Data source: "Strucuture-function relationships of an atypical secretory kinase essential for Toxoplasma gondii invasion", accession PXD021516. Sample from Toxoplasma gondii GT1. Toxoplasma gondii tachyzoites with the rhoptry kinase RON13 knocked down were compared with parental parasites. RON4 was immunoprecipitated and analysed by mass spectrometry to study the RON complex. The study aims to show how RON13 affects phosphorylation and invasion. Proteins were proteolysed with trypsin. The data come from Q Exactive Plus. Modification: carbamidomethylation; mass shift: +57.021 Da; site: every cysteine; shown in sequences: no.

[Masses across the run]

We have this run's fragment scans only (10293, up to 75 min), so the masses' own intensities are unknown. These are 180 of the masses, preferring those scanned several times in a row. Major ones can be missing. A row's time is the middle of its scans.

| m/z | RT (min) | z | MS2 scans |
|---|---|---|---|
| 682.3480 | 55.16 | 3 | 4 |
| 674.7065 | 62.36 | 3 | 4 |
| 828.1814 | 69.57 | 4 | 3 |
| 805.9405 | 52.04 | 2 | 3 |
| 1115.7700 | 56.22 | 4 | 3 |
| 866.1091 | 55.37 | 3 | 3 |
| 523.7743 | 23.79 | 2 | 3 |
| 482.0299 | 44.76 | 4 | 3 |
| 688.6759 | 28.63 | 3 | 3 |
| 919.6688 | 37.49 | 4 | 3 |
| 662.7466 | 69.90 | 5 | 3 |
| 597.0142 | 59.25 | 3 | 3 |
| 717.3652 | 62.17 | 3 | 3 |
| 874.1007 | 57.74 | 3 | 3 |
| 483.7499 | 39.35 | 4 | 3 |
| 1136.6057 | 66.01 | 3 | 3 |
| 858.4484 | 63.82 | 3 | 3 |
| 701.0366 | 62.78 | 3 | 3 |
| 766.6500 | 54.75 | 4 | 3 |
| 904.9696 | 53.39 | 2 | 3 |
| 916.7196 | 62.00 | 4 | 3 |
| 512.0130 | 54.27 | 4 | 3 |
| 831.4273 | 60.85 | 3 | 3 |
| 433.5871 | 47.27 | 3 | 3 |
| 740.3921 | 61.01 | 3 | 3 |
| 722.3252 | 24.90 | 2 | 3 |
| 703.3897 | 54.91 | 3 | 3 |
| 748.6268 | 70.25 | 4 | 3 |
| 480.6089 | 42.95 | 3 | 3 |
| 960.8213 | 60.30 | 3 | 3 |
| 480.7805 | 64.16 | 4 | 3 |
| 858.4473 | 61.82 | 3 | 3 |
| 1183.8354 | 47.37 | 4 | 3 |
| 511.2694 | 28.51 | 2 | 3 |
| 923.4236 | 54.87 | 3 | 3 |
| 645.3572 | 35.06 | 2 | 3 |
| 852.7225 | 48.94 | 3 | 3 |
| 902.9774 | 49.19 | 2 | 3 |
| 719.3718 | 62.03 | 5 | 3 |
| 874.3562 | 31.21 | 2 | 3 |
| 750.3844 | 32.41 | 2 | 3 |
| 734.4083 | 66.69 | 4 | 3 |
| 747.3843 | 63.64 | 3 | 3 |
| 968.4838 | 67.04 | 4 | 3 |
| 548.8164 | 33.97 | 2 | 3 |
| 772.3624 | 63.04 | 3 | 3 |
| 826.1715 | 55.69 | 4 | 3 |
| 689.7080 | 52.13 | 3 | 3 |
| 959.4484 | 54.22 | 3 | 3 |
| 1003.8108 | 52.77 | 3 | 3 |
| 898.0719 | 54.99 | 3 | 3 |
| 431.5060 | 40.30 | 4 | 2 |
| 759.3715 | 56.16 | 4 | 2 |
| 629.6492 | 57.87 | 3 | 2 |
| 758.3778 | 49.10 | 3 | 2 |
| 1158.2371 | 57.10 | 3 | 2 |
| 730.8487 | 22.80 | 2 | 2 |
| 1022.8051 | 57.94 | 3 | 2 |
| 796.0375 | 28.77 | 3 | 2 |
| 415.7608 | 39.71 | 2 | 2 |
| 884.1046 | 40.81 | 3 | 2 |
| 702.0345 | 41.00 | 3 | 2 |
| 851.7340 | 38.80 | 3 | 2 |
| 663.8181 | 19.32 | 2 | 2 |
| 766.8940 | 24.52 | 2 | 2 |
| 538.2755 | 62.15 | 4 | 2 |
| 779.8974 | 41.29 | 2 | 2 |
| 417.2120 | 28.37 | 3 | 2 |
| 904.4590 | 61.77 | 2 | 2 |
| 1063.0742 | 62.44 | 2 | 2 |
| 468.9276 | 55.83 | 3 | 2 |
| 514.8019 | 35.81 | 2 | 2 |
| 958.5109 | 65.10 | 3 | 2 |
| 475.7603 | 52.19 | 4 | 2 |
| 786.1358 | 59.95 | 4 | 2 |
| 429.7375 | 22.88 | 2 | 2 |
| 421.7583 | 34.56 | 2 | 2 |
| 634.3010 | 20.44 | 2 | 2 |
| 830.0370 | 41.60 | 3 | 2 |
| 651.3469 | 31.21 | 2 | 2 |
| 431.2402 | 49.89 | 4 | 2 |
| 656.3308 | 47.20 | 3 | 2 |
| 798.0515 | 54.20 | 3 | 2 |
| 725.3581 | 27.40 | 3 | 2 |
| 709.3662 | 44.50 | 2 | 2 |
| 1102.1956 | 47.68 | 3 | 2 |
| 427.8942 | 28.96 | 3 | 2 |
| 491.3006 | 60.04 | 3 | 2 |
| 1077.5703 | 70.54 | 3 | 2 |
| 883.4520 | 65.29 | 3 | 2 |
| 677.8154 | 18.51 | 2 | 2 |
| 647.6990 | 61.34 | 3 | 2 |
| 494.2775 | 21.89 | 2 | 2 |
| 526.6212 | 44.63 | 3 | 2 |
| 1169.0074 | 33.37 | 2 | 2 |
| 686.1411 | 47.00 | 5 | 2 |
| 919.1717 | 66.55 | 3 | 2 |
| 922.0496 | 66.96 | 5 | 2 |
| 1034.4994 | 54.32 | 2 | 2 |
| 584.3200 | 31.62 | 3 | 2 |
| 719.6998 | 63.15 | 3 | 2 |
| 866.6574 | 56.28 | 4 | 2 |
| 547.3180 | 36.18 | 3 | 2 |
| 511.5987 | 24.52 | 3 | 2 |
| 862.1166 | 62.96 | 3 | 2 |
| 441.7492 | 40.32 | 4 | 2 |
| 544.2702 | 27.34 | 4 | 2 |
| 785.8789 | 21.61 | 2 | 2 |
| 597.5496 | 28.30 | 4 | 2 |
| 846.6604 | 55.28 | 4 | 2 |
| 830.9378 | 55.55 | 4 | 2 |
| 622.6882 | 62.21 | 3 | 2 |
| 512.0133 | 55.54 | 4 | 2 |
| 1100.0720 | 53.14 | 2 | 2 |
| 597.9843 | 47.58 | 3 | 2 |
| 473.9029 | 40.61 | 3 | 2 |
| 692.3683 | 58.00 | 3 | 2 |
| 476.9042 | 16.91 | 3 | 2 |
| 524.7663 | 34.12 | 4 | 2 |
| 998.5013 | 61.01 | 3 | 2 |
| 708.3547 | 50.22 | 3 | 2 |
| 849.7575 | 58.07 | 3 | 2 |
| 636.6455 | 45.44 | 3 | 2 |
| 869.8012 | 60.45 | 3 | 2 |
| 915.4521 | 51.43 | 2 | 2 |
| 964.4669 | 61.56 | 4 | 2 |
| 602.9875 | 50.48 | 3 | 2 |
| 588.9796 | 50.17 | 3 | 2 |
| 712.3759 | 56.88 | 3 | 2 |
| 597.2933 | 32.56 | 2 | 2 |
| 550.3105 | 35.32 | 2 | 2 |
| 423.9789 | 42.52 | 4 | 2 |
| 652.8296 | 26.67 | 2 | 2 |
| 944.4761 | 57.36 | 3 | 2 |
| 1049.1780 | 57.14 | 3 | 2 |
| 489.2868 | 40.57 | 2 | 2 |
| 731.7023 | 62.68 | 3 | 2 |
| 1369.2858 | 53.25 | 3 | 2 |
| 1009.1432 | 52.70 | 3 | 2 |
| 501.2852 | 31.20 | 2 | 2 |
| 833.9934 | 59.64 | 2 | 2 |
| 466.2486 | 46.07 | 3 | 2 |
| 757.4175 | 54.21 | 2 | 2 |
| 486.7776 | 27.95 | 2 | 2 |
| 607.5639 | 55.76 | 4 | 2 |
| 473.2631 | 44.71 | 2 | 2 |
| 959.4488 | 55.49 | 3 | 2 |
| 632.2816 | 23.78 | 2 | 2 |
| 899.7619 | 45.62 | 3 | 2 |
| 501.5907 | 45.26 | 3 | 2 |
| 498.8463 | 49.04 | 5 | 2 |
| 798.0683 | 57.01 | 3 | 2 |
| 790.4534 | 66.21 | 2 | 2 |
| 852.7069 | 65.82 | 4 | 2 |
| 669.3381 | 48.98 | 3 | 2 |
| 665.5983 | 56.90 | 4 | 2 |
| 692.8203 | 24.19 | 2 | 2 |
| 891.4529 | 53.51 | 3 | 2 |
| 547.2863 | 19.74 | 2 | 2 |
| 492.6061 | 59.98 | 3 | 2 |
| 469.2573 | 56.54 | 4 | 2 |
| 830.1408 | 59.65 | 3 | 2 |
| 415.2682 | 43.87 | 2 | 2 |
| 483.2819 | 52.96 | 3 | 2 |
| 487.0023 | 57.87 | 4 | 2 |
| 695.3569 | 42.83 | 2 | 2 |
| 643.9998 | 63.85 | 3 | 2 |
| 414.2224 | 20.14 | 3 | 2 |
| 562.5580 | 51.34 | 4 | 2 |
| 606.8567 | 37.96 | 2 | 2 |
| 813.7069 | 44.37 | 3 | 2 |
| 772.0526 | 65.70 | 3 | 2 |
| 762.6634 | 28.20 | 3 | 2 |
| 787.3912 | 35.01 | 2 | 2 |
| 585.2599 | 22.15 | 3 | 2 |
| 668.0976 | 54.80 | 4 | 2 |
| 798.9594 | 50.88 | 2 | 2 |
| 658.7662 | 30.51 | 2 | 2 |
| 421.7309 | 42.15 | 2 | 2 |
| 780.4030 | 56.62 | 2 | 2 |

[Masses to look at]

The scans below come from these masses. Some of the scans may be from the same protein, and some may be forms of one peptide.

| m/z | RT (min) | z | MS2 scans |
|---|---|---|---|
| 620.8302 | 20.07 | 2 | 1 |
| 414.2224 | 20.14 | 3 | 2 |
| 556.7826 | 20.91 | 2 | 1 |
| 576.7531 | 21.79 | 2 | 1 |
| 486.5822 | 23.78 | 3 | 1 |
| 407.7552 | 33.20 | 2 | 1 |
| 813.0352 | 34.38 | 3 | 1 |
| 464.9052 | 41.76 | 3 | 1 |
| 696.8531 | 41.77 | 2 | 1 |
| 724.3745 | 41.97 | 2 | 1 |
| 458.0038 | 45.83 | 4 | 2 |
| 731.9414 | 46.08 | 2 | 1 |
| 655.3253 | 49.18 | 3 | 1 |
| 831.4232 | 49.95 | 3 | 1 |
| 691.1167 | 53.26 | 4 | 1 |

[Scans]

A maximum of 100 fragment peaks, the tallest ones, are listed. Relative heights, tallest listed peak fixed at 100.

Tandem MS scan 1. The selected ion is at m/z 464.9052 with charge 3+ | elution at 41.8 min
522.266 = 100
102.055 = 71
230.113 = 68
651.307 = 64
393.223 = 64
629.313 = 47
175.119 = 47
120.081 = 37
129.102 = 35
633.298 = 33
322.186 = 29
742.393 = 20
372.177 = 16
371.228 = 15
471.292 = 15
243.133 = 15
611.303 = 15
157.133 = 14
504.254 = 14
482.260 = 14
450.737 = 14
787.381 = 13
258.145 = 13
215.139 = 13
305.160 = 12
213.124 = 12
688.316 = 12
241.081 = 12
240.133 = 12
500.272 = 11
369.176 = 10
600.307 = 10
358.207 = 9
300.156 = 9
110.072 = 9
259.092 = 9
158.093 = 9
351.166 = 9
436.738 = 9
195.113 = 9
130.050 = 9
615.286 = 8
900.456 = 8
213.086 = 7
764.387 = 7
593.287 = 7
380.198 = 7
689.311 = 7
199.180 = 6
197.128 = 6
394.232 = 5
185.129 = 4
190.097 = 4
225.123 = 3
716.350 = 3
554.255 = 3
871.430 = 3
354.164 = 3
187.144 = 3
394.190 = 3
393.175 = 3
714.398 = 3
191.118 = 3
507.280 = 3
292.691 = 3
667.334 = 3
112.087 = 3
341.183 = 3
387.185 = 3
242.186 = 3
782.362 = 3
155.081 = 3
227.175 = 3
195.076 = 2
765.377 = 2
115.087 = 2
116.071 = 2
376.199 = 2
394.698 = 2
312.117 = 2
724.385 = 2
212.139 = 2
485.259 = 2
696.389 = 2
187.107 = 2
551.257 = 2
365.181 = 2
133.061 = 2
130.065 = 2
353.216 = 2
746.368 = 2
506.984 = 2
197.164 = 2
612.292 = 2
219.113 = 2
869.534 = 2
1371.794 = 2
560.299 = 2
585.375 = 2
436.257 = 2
Peak annotations: 175.12 y1; 322.19 y2; 393.22 y3; 522.27 y4; 651.31 y5; 764.39 y6; 258.15 b2; 371.23 b3; 500.27 b4; 629.31 b5; 742.39 b6; 871.43 b7; 158.09 y1-NH3; 305.16 y2-NH3; 376.20 y3-NH3; 504.25 y4-H2O; 633.30 y5-H2O; 240.13 b2-H2O; 353.22 b3-H2O; 482.26 b4-H2O; 611.30 b5-H2O; 612.29 b5-NH3; 724.39 b6-H2O; 714.40 a6; 191.12 internal AF-CO; 215.14 internal EL-CO; 219.11 internal AF; 225.12 internal EL-H2O; 241.08 internal EE-H2O; 243.13 internal EL; 259.09 internal EE; 354.16 internal ELE-H2O; 372.18 internal ELE; 485.26 internal LEEL; 102.06 imm. E; 112.09 imm. R-NH3; 120.08 imm. F
Shortlist: {"KELEELEEAFR": "99%"}
Protein: Alanine--tRNA ligase (TGGT1_219540, S7WHV1)

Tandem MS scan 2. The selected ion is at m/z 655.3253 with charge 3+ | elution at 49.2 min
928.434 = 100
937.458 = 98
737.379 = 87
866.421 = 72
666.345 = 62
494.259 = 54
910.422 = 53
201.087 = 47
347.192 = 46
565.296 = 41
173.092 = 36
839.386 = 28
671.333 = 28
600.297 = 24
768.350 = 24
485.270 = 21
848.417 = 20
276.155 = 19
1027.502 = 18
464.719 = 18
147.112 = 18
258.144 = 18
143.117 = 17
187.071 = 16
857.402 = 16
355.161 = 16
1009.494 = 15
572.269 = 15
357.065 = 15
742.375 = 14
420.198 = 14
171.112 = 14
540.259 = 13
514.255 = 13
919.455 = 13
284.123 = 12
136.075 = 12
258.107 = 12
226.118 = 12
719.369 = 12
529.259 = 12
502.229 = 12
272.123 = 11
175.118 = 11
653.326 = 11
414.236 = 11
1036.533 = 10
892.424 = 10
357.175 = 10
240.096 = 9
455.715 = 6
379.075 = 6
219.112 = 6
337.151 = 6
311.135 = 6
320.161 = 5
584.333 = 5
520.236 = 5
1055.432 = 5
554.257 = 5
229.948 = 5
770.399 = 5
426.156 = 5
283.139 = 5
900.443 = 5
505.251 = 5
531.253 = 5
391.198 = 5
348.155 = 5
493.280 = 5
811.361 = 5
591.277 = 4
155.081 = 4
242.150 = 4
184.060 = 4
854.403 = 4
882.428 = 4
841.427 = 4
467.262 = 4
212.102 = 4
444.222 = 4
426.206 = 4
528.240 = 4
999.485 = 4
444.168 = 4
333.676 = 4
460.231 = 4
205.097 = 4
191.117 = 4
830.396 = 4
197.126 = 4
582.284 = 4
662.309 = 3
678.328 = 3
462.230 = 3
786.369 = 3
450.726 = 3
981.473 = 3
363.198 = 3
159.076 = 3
Peak annotations: 147.11 y1; 276.16 y2; 347.19 y3; 494.26 y4; 565.30 y5; 666.35 y6; 333.68 y6 2+; 737.38 y7; 866.42 y8; 937.46 y9; 1036.53 y10; 187.07 b2; 258.11 b3; 444.17 b5; 572.27 b6; 671.33 b7; 786.37 b8; 857.40 b9; 928.43 b10; 464.72 b10 2+; 1027.50 b11; 514.26 b11 2+; 258.14 y2-H2O; 719.37 y7-H2O; 848.42 y8-H2O; 919.46 y9-H2O; 460.23 y9-H2O 2+; 240.10 b3-H2O; 311.14 b4-H2O; 426.16 b5-H2O; 554.26 b6-H2O; 653.33 b7-H2O; 768.35 b8-H2O; 839.39 b9-H2O; 420.20 b9-H2O 2+; 910.42 b10-H2O; 455.72 b10-H2O 2+; 1009.49 b11-H2O; 505.25 b11-H2O 2+; 159.08 a2; 900.44 a10; 143.12 internal AV-CO; 155.08 internal AT-H2O; 171.11 internal AV; 173.09 internal AT; 191.12 internal AF-CO; 201.09 internal AE; 219.11 internal AF; 242.15 internal AAV; 272.12 internal AEA; 320.16 internal TAF; 348.16 internal FAE; 357.18 internal VDAA; 391.20 internal ATAF; 414.24 internal ADKV
Shortlist: {"EGAADKVDAAVAEATAFAEK": "99%"}
Protein: Alanine--tRNA ligase (TGGT1_219540, S7WHV1)

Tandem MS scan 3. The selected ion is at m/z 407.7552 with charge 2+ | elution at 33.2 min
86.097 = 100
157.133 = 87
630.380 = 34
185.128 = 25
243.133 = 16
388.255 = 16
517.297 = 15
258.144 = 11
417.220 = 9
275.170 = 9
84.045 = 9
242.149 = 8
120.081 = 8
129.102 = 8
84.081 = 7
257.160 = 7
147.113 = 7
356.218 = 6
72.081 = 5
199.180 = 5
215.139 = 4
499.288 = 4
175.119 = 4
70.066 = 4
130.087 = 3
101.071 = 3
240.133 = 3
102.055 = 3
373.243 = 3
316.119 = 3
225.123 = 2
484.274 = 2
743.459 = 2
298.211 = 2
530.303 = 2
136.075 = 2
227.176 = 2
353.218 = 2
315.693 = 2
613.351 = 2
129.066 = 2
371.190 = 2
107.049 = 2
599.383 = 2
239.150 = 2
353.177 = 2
Peak annotations: 147.11 y1; 275.17 y2; 388.26 y3; 517.30 y4; 630.38 y5; 315.69 y5 2+; 743.46 y6; 185.13 b2; 298.21 b3; 129.10 y1-H2O; 130.09 y1-NH3; 257.16 y2-H2O; 258.14 y2-NH3; 499.29 y4-H2O; 613.35 y5-NH3; 157.13 a2; 199.18 internal LL-CO; 215.14 internal LE-CO; 225.12 internal LE-H2O; 227.18 internal LL; 242.15 internal LQ; 243.13 internal LE; 356.22 internal LLE; 371.19 internal ELQ; 484.27 internal LELQ; 84.05 imm. E-H2O; 84.08 imm. K-NH3; 86.10 imm. L/I; 101.07 imm. Q; 102.06 imm. E
Shortlist: {"ALLELQK": "99%"}
Protein: Alanine--tRNA ligase (TGGT1_219540, S7WHV1)

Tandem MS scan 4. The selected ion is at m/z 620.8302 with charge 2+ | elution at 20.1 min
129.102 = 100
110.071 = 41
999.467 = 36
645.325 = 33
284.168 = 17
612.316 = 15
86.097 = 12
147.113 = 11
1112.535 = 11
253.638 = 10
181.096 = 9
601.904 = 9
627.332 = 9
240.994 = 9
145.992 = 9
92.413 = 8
Peak annotations: 147.11 y1; 284.17 y2; 999.47 y9; 129.10 y1-H2O; 612.32 precursor-NH3 2+; 86.10 imm. L/I; 110.07 imm. H
Shortlist: {"KLGEELGTEHK": "90%"}
Protein: Alanine--tRNA ligase (TGGT1_219540, S7WHV1)

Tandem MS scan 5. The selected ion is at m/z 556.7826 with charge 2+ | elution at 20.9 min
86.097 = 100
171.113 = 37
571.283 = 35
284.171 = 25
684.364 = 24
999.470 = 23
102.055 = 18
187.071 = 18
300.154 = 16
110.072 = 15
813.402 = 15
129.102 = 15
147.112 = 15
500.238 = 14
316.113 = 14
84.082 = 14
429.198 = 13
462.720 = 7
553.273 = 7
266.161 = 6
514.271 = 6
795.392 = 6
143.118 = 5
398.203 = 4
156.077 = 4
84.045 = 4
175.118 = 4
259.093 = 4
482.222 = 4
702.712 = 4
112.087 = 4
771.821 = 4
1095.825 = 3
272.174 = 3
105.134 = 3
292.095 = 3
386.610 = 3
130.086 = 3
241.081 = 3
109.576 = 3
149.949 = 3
Compared with scan 4, the neutral mass is about 128.10 Da lighter. Recurring here: scan 4's y1, y2 and y9.
Peak annotations: 147.11 y1; 284.17 y2; 571.28 y5; 684.36 y6; 813.40 y7; 999.47 y9; 500.24 y9 2+; 171.11 b2; 300.15 b3; 429.20 b4; 129.10 y1-H2O; 130.09 y1-NH3; 266.16 y2-H2O; 553.27 y5-H2O; 795.39 y7-H2O; 398.20 y7-H2O 2+; 462.72 y8-H2O 2+; 143.12 a2; 187.07 internal GE; 241.08 internal EE-H2O; 259.09 internal EE; 316.11 internal GEE; 84.05 imm. E-H2O; 84.08 imm. K-NH3; 86.10 imm. L/I; 102.06 imm. E; 110.07 imm. H
Shortlist: {"LGEELGTEHK": "99%"}
Protein: Alanine--tRNA ligase (TGGT1_219540, S7WHV1)

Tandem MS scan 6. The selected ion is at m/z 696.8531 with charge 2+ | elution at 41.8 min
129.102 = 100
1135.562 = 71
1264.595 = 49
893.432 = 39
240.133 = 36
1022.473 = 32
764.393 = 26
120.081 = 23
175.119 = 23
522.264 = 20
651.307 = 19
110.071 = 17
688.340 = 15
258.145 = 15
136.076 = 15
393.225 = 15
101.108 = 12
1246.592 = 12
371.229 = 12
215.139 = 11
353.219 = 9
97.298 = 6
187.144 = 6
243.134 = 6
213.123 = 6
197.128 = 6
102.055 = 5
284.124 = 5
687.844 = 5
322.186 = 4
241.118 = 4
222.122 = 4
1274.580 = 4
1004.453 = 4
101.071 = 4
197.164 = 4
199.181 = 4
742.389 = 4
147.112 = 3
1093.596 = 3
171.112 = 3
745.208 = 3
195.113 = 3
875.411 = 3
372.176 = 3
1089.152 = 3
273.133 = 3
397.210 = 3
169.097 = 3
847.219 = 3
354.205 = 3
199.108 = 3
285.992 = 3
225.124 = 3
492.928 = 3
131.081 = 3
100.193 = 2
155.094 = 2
The same neutral mass as scan 1, at another charge and at about the same time. The peaks in common include scan 1's b3, b6, y1, y2, y3, y4, y5 and y6.
Peak annotations: 175.12 y1; 322.19 y2; 393.23 y3; 522.26 y4; 651.31 y5; 764.39 y6; 893.43 y7; 1022.47 y8; 1135.56 y9; 1264.60 y10; 258.15 b2; 371.23 b3; 742.39 b6; 875.41 y7-H2O; 1004.45 y8-H2O; 1246.59 y10-H2O; 240.13 b2-H2O; 241.12 b2-NH3; 353.22 b3-H2O; 354.21 b3-NH3; 101.11 a1; 687.84 precursor-H2O 2+; 688.34 precursor-NH3 2+; 215.14 internal EL-CO; 225.12 internal EL-H2O; 243.13 internal EL; 372.18 internal ELE; 102.06 imm. E; 120.08 imm. F
Shortlist: {"KELEELEEAFR": "99%"}
Protein: Alanine--tRNA ligase (TGGT1_219540, S7WHV1)

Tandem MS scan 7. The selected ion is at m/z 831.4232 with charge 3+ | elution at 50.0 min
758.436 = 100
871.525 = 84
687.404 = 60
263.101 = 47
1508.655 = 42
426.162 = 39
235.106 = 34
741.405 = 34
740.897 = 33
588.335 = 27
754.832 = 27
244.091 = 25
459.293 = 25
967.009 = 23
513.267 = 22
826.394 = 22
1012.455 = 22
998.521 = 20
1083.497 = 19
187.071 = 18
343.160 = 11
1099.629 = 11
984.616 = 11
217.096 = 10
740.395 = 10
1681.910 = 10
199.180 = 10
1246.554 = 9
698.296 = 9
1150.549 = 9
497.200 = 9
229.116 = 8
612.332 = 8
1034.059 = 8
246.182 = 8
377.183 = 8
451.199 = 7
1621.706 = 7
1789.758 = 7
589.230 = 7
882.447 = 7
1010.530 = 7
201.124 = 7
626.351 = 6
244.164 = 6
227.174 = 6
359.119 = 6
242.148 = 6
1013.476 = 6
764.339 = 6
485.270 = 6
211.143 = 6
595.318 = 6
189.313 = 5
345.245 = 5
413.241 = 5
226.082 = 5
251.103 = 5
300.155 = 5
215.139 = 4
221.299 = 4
Peak annotations: 246.18 y2; 345.25 y3; 459.29 y4; 588.34 y5; 687.40 y6; 758.44 y7; 871.53 y8; 984.62 y9; 1099.63 y10; 1681.91 y15; 998.52 y18 2+; 1034.06 y19 2+; 263.10 b2; 426.16 b3; 497.20 b4; 1150.55 b10; 1508.66 b13; 754.83 b13 2+; 1621.71 b14; 741.41 y7-NH3; 1246.55 b11-H2O; 235.11 a2; 187.07 internal GE; 199.18 internal II-CO; 201.12 internal DI-CO; 211.14 internal PL; 226.08 internal EN-H2O; 227.17 internal II; 229.12 internal DI; 244.09 internal EN; 300.16 internal AVE; 343.16 internal VEN; 359.12 internal NED; 413.24 internal DIIA; 698.30 internal PLENED
Shortlist: {"FDYAGEKPLENEDIIAVENVVK": "99%"}
Protein: Alanine--tRNA ligase (TGGT1_219540, S7WHV1)

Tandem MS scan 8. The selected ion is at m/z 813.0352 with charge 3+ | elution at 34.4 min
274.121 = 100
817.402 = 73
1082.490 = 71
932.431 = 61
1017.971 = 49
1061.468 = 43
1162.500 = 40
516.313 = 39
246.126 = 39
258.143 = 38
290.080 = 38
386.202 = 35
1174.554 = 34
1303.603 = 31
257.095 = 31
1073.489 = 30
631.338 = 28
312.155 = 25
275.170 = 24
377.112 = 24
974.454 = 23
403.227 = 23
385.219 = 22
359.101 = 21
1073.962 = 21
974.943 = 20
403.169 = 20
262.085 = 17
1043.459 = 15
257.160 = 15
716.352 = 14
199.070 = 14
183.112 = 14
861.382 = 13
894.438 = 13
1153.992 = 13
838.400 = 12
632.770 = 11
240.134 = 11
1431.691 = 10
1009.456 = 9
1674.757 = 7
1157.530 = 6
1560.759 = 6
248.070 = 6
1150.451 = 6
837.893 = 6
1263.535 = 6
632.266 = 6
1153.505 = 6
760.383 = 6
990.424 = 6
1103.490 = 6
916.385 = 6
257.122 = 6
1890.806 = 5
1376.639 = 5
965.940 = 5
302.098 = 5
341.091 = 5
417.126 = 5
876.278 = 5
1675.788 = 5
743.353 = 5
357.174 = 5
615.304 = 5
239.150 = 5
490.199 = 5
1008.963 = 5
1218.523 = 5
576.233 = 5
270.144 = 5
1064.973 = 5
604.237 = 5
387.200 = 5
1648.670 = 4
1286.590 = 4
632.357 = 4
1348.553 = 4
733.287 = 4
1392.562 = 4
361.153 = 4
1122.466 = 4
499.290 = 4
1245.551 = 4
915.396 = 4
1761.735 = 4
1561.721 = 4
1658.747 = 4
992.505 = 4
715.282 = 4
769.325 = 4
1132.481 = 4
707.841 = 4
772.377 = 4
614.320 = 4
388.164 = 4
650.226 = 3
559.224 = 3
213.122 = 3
Peak annotations: 275.17 y2; 403.23 y3; 516.31 y4; 631.34 y5; 760.38 y6; 817.40 y7; 932.43 y8; 1061.47 y9; 1174.55 y10; 1303.60 y11; 1431.69 y12; 716.35 y12 2+; 1560.76 y13; 1674.76 y14; 837.89 y14 2+; 894.44 y15 2+; 974.45 y16 2+; 1017.97 y17 2+; 1082.49 y18 2+; 1162.50 y19 2+; 274.12 b2; 403.17 b3; 490.20 b4; 650.23 b5; 1263.54 b10; 632.27 b10 2+; 1376.64 b11; 257.16 y2-H2O; 258.14 y2-NH3; 385.22 y3-H2O; 386.20 y3-NH3; 499.29 y4-NH3; 614.32 y5-NH3; 743.35 y6-NH3; 915.40 y8-NH3; 1043.46 y9-H2O; 1157.53 y10-NH3; 1286.59 y11-NH3; 707.84 y12-NH3 2+; 965.94 y16-NH3 2+; 1008.96 y17-H2O 2+; 1009.46 y17-NH3 2+; 1073.49 y18-H2O 2+; 1073.96 y18-NH3 2+; 1153.51 y19-H2O 2+; 1153.99 y19-NH3 2+; 246.13 a2; 248.07 internal SC; 262.09 internal CE-CO; 290.08 internal CE; 302.10 internal EDG; 357.17 internal LNE; 359.10 internal CES-H2O; 361.15 internal SCL; 377.11 internal CES; 388.16 internal CLN; 417.13 internal DGED; 838.40 y14 2+ iso1
Shortlist: {"ICESCLNEKELEDGEDIQQK": "99%"}
Protein: Alanine--tRNA ligase (TGGT1_219540, S7WHV1)

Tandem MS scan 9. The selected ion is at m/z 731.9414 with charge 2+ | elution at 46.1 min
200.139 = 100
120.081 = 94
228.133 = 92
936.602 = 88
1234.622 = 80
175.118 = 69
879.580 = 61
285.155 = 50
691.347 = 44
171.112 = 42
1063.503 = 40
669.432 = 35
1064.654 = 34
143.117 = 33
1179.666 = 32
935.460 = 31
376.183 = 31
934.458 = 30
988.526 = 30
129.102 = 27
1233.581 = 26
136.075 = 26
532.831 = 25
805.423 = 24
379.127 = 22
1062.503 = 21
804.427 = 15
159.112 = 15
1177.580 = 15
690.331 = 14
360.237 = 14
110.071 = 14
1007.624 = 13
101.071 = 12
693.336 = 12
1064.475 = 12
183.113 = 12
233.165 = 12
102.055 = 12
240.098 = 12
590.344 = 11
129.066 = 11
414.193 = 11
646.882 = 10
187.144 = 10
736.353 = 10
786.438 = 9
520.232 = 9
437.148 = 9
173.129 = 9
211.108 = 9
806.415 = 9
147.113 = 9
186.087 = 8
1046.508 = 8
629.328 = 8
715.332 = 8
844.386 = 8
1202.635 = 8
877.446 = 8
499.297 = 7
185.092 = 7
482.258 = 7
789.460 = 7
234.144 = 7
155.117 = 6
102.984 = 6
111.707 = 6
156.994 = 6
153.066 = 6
Peak annotations: 175.12 y1; 360.24 y3; 669.43 y6; 879.58 y8; 936.60 y9; 1007.62 y10; 1064.65 y11; 532.83 y11 2+; 1179.67 y12; 590.34 y12 2+; 646.88 y13 2+; 171.11 b2; 143.12 a2; 186.09 internal GAG
Shortlist: {"GLLDGAGPLPLVGKR": "99%"}
Protein: Alanine--tRNA ligase (TGGT1_219540, S7WHV1)

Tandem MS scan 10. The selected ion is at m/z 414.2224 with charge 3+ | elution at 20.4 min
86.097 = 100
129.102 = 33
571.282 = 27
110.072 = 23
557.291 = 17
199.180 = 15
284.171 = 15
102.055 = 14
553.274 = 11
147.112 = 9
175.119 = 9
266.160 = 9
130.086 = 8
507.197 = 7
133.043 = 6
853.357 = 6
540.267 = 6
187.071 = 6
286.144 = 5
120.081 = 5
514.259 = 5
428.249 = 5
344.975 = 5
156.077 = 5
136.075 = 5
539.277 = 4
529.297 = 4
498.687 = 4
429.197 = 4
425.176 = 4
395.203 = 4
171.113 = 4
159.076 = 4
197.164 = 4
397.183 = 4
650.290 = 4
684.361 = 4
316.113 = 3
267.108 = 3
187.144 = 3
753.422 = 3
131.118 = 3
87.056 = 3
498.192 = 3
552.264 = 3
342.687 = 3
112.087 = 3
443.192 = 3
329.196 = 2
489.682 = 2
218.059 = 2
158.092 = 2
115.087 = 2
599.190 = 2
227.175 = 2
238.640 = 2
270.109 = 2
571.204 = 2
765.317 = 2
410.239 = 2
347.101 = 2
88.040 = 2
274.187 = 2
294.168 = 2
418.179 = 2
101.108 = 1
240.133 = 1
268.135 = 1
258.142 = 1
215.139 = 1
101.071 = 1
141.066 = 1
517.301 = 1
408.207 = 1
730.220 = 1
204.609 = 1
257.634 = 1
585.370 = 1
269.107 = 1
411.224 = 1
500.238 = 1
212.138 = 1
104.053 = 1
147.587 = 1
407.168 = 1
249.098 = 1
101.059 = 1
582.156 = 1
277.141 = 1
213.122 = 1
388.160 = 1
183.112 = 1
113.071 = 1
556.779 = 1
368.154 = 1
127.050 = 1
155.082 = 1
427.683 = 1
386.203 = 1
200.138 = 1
Against scan 5, the neutral mass is about 128.09 Da heavier. Recurring here: scan 5's y1, y2, y5, y6 and y9 2+. Shifted by that mass: scan 5's b3 to 428.25 (b4 here), b4 to 557.29 (b5 here).
Peak annotations: 147.11 y1; 284.17 y2; 514.26 y4; 257.63 y4 2+; 571.28 y5; 286.14 y5 2+; 684.36 y6; 342.69 y6 2+; 500.24 y9 2+; 556.78 y10 2+; 428.25 b4; 557.29 b5; 129.10 y1-H2O; 130.09 y1-NH3; 266.16 y2-H2O; 395.20 y3-H2O; 553.27 y5-H2O; 277.14 y5-H2O 2+; 410.24 b4-H2O; 411.22 b4-NH3; 539.28 b5-H2O; 540.27 b5-NH3; 101.11 a1; 529.30 a5; 141.07 internal GT-H2O; 159.08 internal GT; 171.11 internal LG; 187.07 internal GE; 249.10 internal EH-H2O; 267.11 internal EH; 316.11 internal GEE; 368.15 internal TEH; 425.18 internal GTEH; 429.20 internal LGEE; 86.10 imm. L/I; 102.06 imm. E; 110.07 imm. H
Shortlist: {"KLGEELGTEHK": "99%"}
Protein: Alanine--tRNA ligase (TGGT1_219540, S7WHV1)

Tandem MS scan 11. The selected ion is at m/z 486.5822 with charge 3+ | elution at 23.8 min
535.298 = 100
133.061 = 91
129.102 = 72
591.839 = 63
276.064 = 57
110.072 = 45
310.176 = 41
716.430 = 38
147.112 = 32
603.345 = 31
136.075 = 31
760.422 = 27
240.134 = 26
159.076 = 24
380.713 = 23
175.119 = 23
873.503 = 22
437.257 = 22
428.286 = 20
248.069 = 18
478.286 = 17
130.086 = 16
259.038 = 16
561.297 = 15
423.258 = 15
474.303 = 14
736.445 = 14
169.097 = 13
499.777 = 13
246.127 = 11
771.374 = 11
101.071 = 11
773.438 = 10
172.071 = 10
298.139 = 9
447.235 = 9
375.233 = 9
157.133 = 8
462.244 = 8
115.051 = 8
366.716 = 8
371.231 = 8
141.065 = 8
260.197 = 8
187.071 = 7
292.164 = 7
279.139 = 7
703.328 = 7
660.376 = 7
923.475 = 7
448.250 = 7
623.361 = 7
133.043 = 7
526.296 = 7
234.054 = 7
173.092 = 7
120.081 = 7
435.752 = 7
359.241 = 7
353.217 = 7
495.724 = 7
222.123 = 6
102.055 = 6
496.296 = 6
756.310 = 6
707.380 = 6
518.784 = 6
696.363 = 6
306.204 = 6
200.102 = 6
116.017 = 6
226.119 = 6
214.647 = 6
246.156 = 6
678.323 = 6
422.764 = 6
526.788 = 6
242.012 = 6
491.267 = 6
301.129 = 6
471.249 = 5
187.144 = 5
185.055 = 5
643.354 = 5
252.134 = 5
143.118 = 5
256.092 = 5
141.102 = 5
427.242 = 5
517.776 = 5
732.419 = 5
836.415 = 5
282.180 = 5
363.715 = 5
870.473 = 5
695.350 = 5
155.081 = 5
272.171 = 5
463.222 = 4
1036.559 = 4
Peak annotations: 147.11 y1; 310.18 y2; 447.24 y3; 643.35 y5; 435.75 y7 2+; 499.78 y8 2+; 535.30 y9 2+; 591.84 y10 2+; 276.06 b2; 129.10 y1-H2O; 130.09 y1-NH3; 292.16 y2-H2O; 491.27 y8-NH3 2+; 526.79 y9-NH3 2+; 248.07 a2; 427.24 internal AQAR; 101.07 imm. Q; 110.07 imm. H; 133.04 imm. C(cam); 136.08 imm. Y
Shortlist: {"DCIAQARPVHYK": "99%"}
Protein: Alanine--tRNA ligase (TGGT1_219540, S7WHV1)

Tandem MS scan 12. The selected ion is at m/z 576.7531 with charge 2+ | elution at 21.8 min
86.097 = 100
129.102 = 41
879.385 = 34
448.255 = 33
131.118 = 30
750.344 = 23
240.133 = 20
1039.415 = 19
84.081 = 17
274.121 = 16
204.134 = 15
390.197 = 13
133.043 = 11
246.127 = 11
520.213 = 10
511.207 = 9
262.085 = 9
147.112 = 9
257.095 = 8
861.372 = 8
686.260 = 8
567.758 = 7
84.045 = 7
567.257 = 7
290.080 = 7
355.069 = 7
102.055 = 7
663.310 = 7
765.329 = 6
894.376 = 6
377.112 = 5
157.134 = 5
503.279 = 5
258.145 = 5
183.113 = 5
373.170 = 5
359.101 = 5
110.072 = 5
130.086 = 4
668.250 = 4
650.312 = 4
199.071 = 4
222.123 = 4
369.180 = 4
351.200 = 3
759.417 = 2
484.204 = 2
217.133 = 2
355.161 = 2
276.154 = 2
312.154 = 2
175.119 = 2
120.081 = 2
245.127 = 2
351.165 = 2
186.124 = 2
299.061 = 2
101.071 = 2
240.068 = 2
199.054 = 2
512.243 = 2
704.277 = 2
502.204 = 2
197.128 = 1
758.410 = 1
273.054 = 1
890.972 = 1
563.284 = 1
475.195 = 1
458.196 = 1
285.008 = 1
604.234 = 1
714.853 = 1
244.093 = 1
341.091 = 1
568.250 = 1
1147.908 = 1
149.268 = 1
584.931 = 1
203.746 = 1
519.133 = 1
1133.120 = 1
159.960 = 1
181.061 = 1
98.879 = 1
Peak annotations: 147.11 y1; 276.15 y2; 390.20 y3; 503.28 y4; 663.31 y5; 750.34 y6; 879.39 y7; 1039.42 y8; 520.21 y8 2+; 274.12 b2; 129.10 y1-H2O; 130.09 y1-NH3; 258.15 y2-H2O; 373.17 y3-NH3; 861.37 y7-H2O; 511.21 y8-H2O 2+; 246.13 a2; 244.09 internal NE; 262.09 internal CE-CO; 290.08 internal CE; 359.10 internal CES-H2O; 377.11 internal CES; 475.20 internal SCLN; 84.05 imm. E-H2O; 84.08 imm. K-NH3; 86.10 imm. L/I; 102.06 imm. E; 133.04 imm. C(cam)
Shortlist: {"ICESCLNEK": "99%"}
Protein: Alanine--tRNA ligase (TGGT1_219540, S7WHV1)
Another precursor seems to contribute: EKEDSDPFGK, 2+, precursor 576.26. Ions: 204.13 y2; 351.20 y3; 448.26 y4; 563.28 y5; 650.31 y6; 894.38 y8

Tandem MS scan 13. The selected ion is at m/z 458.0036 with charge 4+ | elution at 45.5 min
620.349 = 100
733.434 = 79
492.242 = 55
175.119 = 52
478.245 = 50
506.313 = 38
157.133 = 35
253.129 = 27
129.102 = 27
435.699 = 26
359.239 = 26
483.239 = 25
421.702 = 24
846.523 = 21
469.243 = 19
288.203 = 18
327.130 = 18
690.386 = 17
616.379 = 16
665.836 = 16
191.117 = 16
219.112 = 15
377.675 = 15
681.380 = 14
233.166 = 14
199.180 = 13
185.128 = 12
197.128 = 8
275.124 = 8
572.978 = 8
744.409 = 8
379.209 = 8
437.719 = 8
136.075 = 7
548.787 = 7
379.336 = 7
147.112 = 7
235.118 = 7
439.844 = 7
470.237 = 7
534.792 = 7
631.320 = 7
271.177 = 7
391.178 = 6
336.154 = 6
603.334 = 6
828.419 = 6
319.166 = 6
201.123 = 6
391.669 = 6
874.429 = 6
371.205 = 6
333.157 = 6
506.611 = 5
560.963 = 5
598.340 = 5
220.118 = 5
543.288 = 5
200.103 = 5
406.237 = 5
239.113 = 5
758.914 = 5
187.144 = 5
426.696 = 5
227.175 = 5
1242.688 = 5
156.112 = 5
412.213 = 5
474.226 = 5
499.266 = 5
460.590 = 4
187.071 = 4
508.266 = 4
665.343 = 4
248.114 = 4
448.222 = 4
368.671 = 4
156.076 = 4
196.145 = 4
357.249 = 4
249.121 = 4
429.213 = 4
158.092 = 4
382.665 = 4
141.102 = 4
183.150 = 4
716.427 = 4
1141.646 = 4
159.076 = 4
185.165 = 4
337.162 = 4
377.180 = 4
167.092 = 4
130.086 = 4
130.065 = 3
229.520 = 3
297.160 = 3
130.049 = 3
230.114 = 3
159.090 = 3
Peak annotations: 175.12 y1; 288.20 y2; 359.24 y3; 506.31 y4; 620.35 y5; 733.43 y6; 846.52 y7; 1141.65 y10; 1242.69 y11; 690.39 y12 2+; 460.59 y12 3+; 758.91 y13 2+; 185.13 b2; 492.24 b9 2+; 548.79 b10 2+; 158.09 y1-NH3; 271.18 y2-NH3; 603.33 y5-NH3; 681.38 y12-H2O 2+; 828.42 b8-H2O; 483.24 b9-H2O 2+; 157.13 a2; 159.08 internal TG; 191.12 internal FA-CO; 199.18 internal LL-CO; 200.10 internal AQ; 219.11 internal FA; 227.18 internal LL; 239.11 internal HT; 275.12 internal HH; 333.16 internal NFA; 337.16 internal AQH; 220.12 internal FA iso1
Shortlist: {"LAQHHTGTHLLNFALR": "99%"}
Protein: Alanine--tRNA ligase (TGGT1_219540, S7WHV1)

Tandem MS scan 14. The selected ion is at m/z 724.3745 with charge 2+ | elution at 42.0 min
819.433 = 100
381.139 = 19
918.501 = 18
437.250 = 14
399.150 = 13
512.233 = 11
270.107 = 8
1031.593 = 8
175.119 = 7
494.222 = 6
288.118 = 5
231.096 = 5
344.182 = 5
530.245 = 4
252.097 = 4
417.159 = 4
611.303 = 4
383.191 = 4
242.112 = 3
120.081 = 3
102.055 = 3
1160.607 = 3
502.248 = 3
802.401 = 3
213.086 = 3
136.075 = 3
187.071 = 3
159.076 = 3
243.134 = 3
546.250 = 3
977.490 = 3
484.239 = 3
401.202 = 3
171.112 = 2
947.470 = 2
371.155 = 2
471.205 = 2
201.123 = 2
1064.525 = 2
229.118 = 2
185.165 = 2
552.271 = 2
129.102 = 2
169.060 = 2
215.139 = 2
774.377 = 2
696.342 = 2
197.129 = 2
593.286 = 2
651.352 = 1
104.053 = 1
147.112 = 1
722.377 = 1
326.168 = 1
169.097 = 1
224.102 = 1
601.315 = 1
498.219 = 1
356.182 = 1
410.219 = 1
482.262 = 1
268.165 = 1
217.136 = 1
Peak annotations: 175.12 y1; 437.25 y3; 552.27 y4; 651.35 y5; 722.38 y6; 819.43 y7; 410.22 y7 2+; 918.50 y8; 1031.59 y9; 187.07 b2; 288.12 b3; 417.16 b4; 530.25 b5; 802.40 y7-NH3; 169.06 b2-H2O; 270.11 b3-H2O; 399.15 b4-H2O; 512.23 b5-H2O; 611.30 b6-H2O; 102.06 a1; 159.08 a2; 502.25 a5; 169.10 internal PA; 171.11 internal AV; 197.13 internal VP; 213.09 internal TE-H2O; 215.14 internal EL-CO; 231.10 internal TE; 243.13 internal EL; 268.17 internal VPA; 326.17 internal TEL-H2O; 344.18 internal TEL; 383.19 internal PAVD; 401.20 internal GTEL; 546.25 internal PAVDY; 136.08 imm. Y
Shortlist: {"EGTELVPAVDYVR": "99%"}
Protein: Alanine--tRNA ligase (TGGT1_219540, S7WHV1)

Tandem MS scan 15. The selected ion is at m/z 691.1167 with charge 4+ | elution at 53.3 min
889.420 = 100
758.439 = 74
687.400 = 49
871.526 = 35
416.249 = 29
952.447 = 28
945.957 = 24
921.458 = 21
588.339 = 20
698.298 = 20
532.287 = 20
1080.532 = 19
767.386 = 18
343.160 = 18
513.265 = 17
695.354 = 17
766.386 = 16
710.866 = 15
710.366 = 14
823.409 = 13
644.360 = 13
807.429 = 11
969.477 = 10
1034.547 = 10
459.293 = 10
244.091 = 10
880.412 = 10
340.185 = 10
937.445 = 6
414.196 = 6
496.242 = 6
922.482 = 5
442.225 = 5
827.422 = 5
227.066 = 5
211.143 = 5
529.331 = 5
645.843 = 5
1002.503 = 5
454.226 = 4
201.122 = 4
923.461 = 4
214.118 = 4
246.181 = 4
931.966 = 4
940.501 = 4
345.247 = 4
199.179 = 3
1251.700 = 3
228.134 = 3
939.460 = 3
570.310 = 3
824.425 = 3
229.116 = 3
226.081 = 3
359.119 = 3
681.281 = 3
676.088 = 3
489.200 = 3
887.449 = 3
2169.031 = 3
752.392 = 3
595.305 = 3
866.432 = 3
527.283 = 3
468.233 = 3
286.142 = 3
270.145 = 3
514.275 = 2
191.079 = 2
Compared with scan 7, this peptide measures about 269.19 Da heavier. The peaks in common include that scan's y2, y3, y4, y5, y6, y7 and y8. Moved by the same mass, divided by the ion's charge: that scan's b2 to 532.29 (b4 here), b3 to 695.35 (b5 here), b4 to 766.39 (b6 here), b13 2+ to 889.42 (b15 2+ here).
Peak annotations: 246.18 y2; 345.25 y3; 459.29 y4; 588.34 y5; 687.40 y6; 758.44 y7; 871.53 y8; 532.29 b4; 695.35 b5; 766.39 b6; 823.41 b7; 952.45 b8; 1080.53 b9; 645.84 b11 2+; 710.37 b12 2+; 767.39 b13 2+; 889.42 b15 2+; 945.96 b16 2+; 1002.50 b17 2+; 514.28 b4-H2O; 880.41 b15-H2O 2+; 937.45 b16-NH3 2+; 201.12 internal DI-CO; 211.14 internal PL; 214.12 internal NV; 226.08 internal EN-H2O; 229.12 internal DI; 244.09 internal EN; 340.19 internal PLE; 343.16 internal VEN; 359.12 internal NED; 414.20 internal AVEN; 454.23 internal PLEN; 698.30 internal PLENED; 710.87 b12 2+ iso1
Shortlist: {"LRFDYAGEKPLENEDIIAVENVVK": "99%"}
Protein: Alanine--tRNA ligase (TGGT1_219540, S7WHV1)
Another precursor seems to contribute: GIDVQQVSLVINYDLPATK, 3+, precursor 691.71. Ions: 286.14 b3; 416.25 y4; 513.27 b5; 529.33 y5; 644.36 y6; 807.43 y7; 827.42 b8; 940.50 b9; 1034.55 y9

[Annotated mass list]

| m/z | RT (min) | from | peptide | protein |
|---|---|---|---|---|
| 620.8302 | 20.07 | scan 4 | KLGEELGTEHK | Alanine--tRNA ligase (S7WHV1) |
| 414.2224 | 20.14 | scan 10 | KLGEELGTEHK | Alanine--tRNA ligase (S7WHV1) |
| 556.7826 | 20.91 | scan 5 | LGEELGTEHK | Alanine--tRNA ligase (S7WHV1) |
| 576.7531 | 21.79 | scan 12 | ICESCLNEK | Alanine--tRNA ligase (S7WHV1) |
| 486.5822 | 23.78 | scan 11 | DCIAQARPVHYK | Alanine--tRNA ligase (S7WHV1) |
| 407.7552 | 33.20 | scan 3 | ALLELQK | Alanine--tRNA ligase (S7WHV1) |
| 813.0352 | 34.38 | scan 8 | ICESCLNEKELEDGEDIQQK | Alanine--tRNA ligase (S7WHV1) |
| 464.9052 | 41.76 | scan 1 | KELEELEEAFR | Alanine--tRNA ligase (S7WHV1) |
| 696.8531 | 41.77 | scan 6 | KELEELEEAFR | Alanine--tRNA ligase (S7WHV1) |
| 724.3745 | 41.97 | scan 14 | EGTELVPAVDYVR | Alanine--tRNA ligase (S7WHV1) |
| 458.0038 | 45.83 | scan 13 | LAQHHTGTHLLNFALR | Alanine--tRNA ligase (S7WHV1) |
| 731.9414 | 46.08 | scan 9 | GLLDGAGPLPLVGKR | Alanine--tRNA ligase (S7WHV1) |
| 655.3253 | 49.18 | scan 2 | EGAADKVDAAVAEATAFAEK | Alanine--tRNA ligase (S7WHV1) |
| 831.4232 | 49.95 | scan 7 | FDYAGEKPLENEDIIAVENVVK | Alanine--tRNA ligase (S7WHV1) |
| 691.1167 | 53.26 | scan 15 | LRFDYAGEKPLENEDIIAVENVVK | Alanine--tRNA ligase (S7WHV1) |

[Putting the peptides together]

- Scans 1, 2, 3, 4, 5, 6, 7, 8, 9, 10, 11, 12, 13, 14 and 15: 13 peptides of Alanine--tRNA ligase (TGGT1_219540, S7WHV1). These scans cover residues 863-875, 879-894, 922-941, 950-985, 1083-1093, 1114-1128, 1140-1146, 1158-1168 and 1257-1276 of its 1280 residues.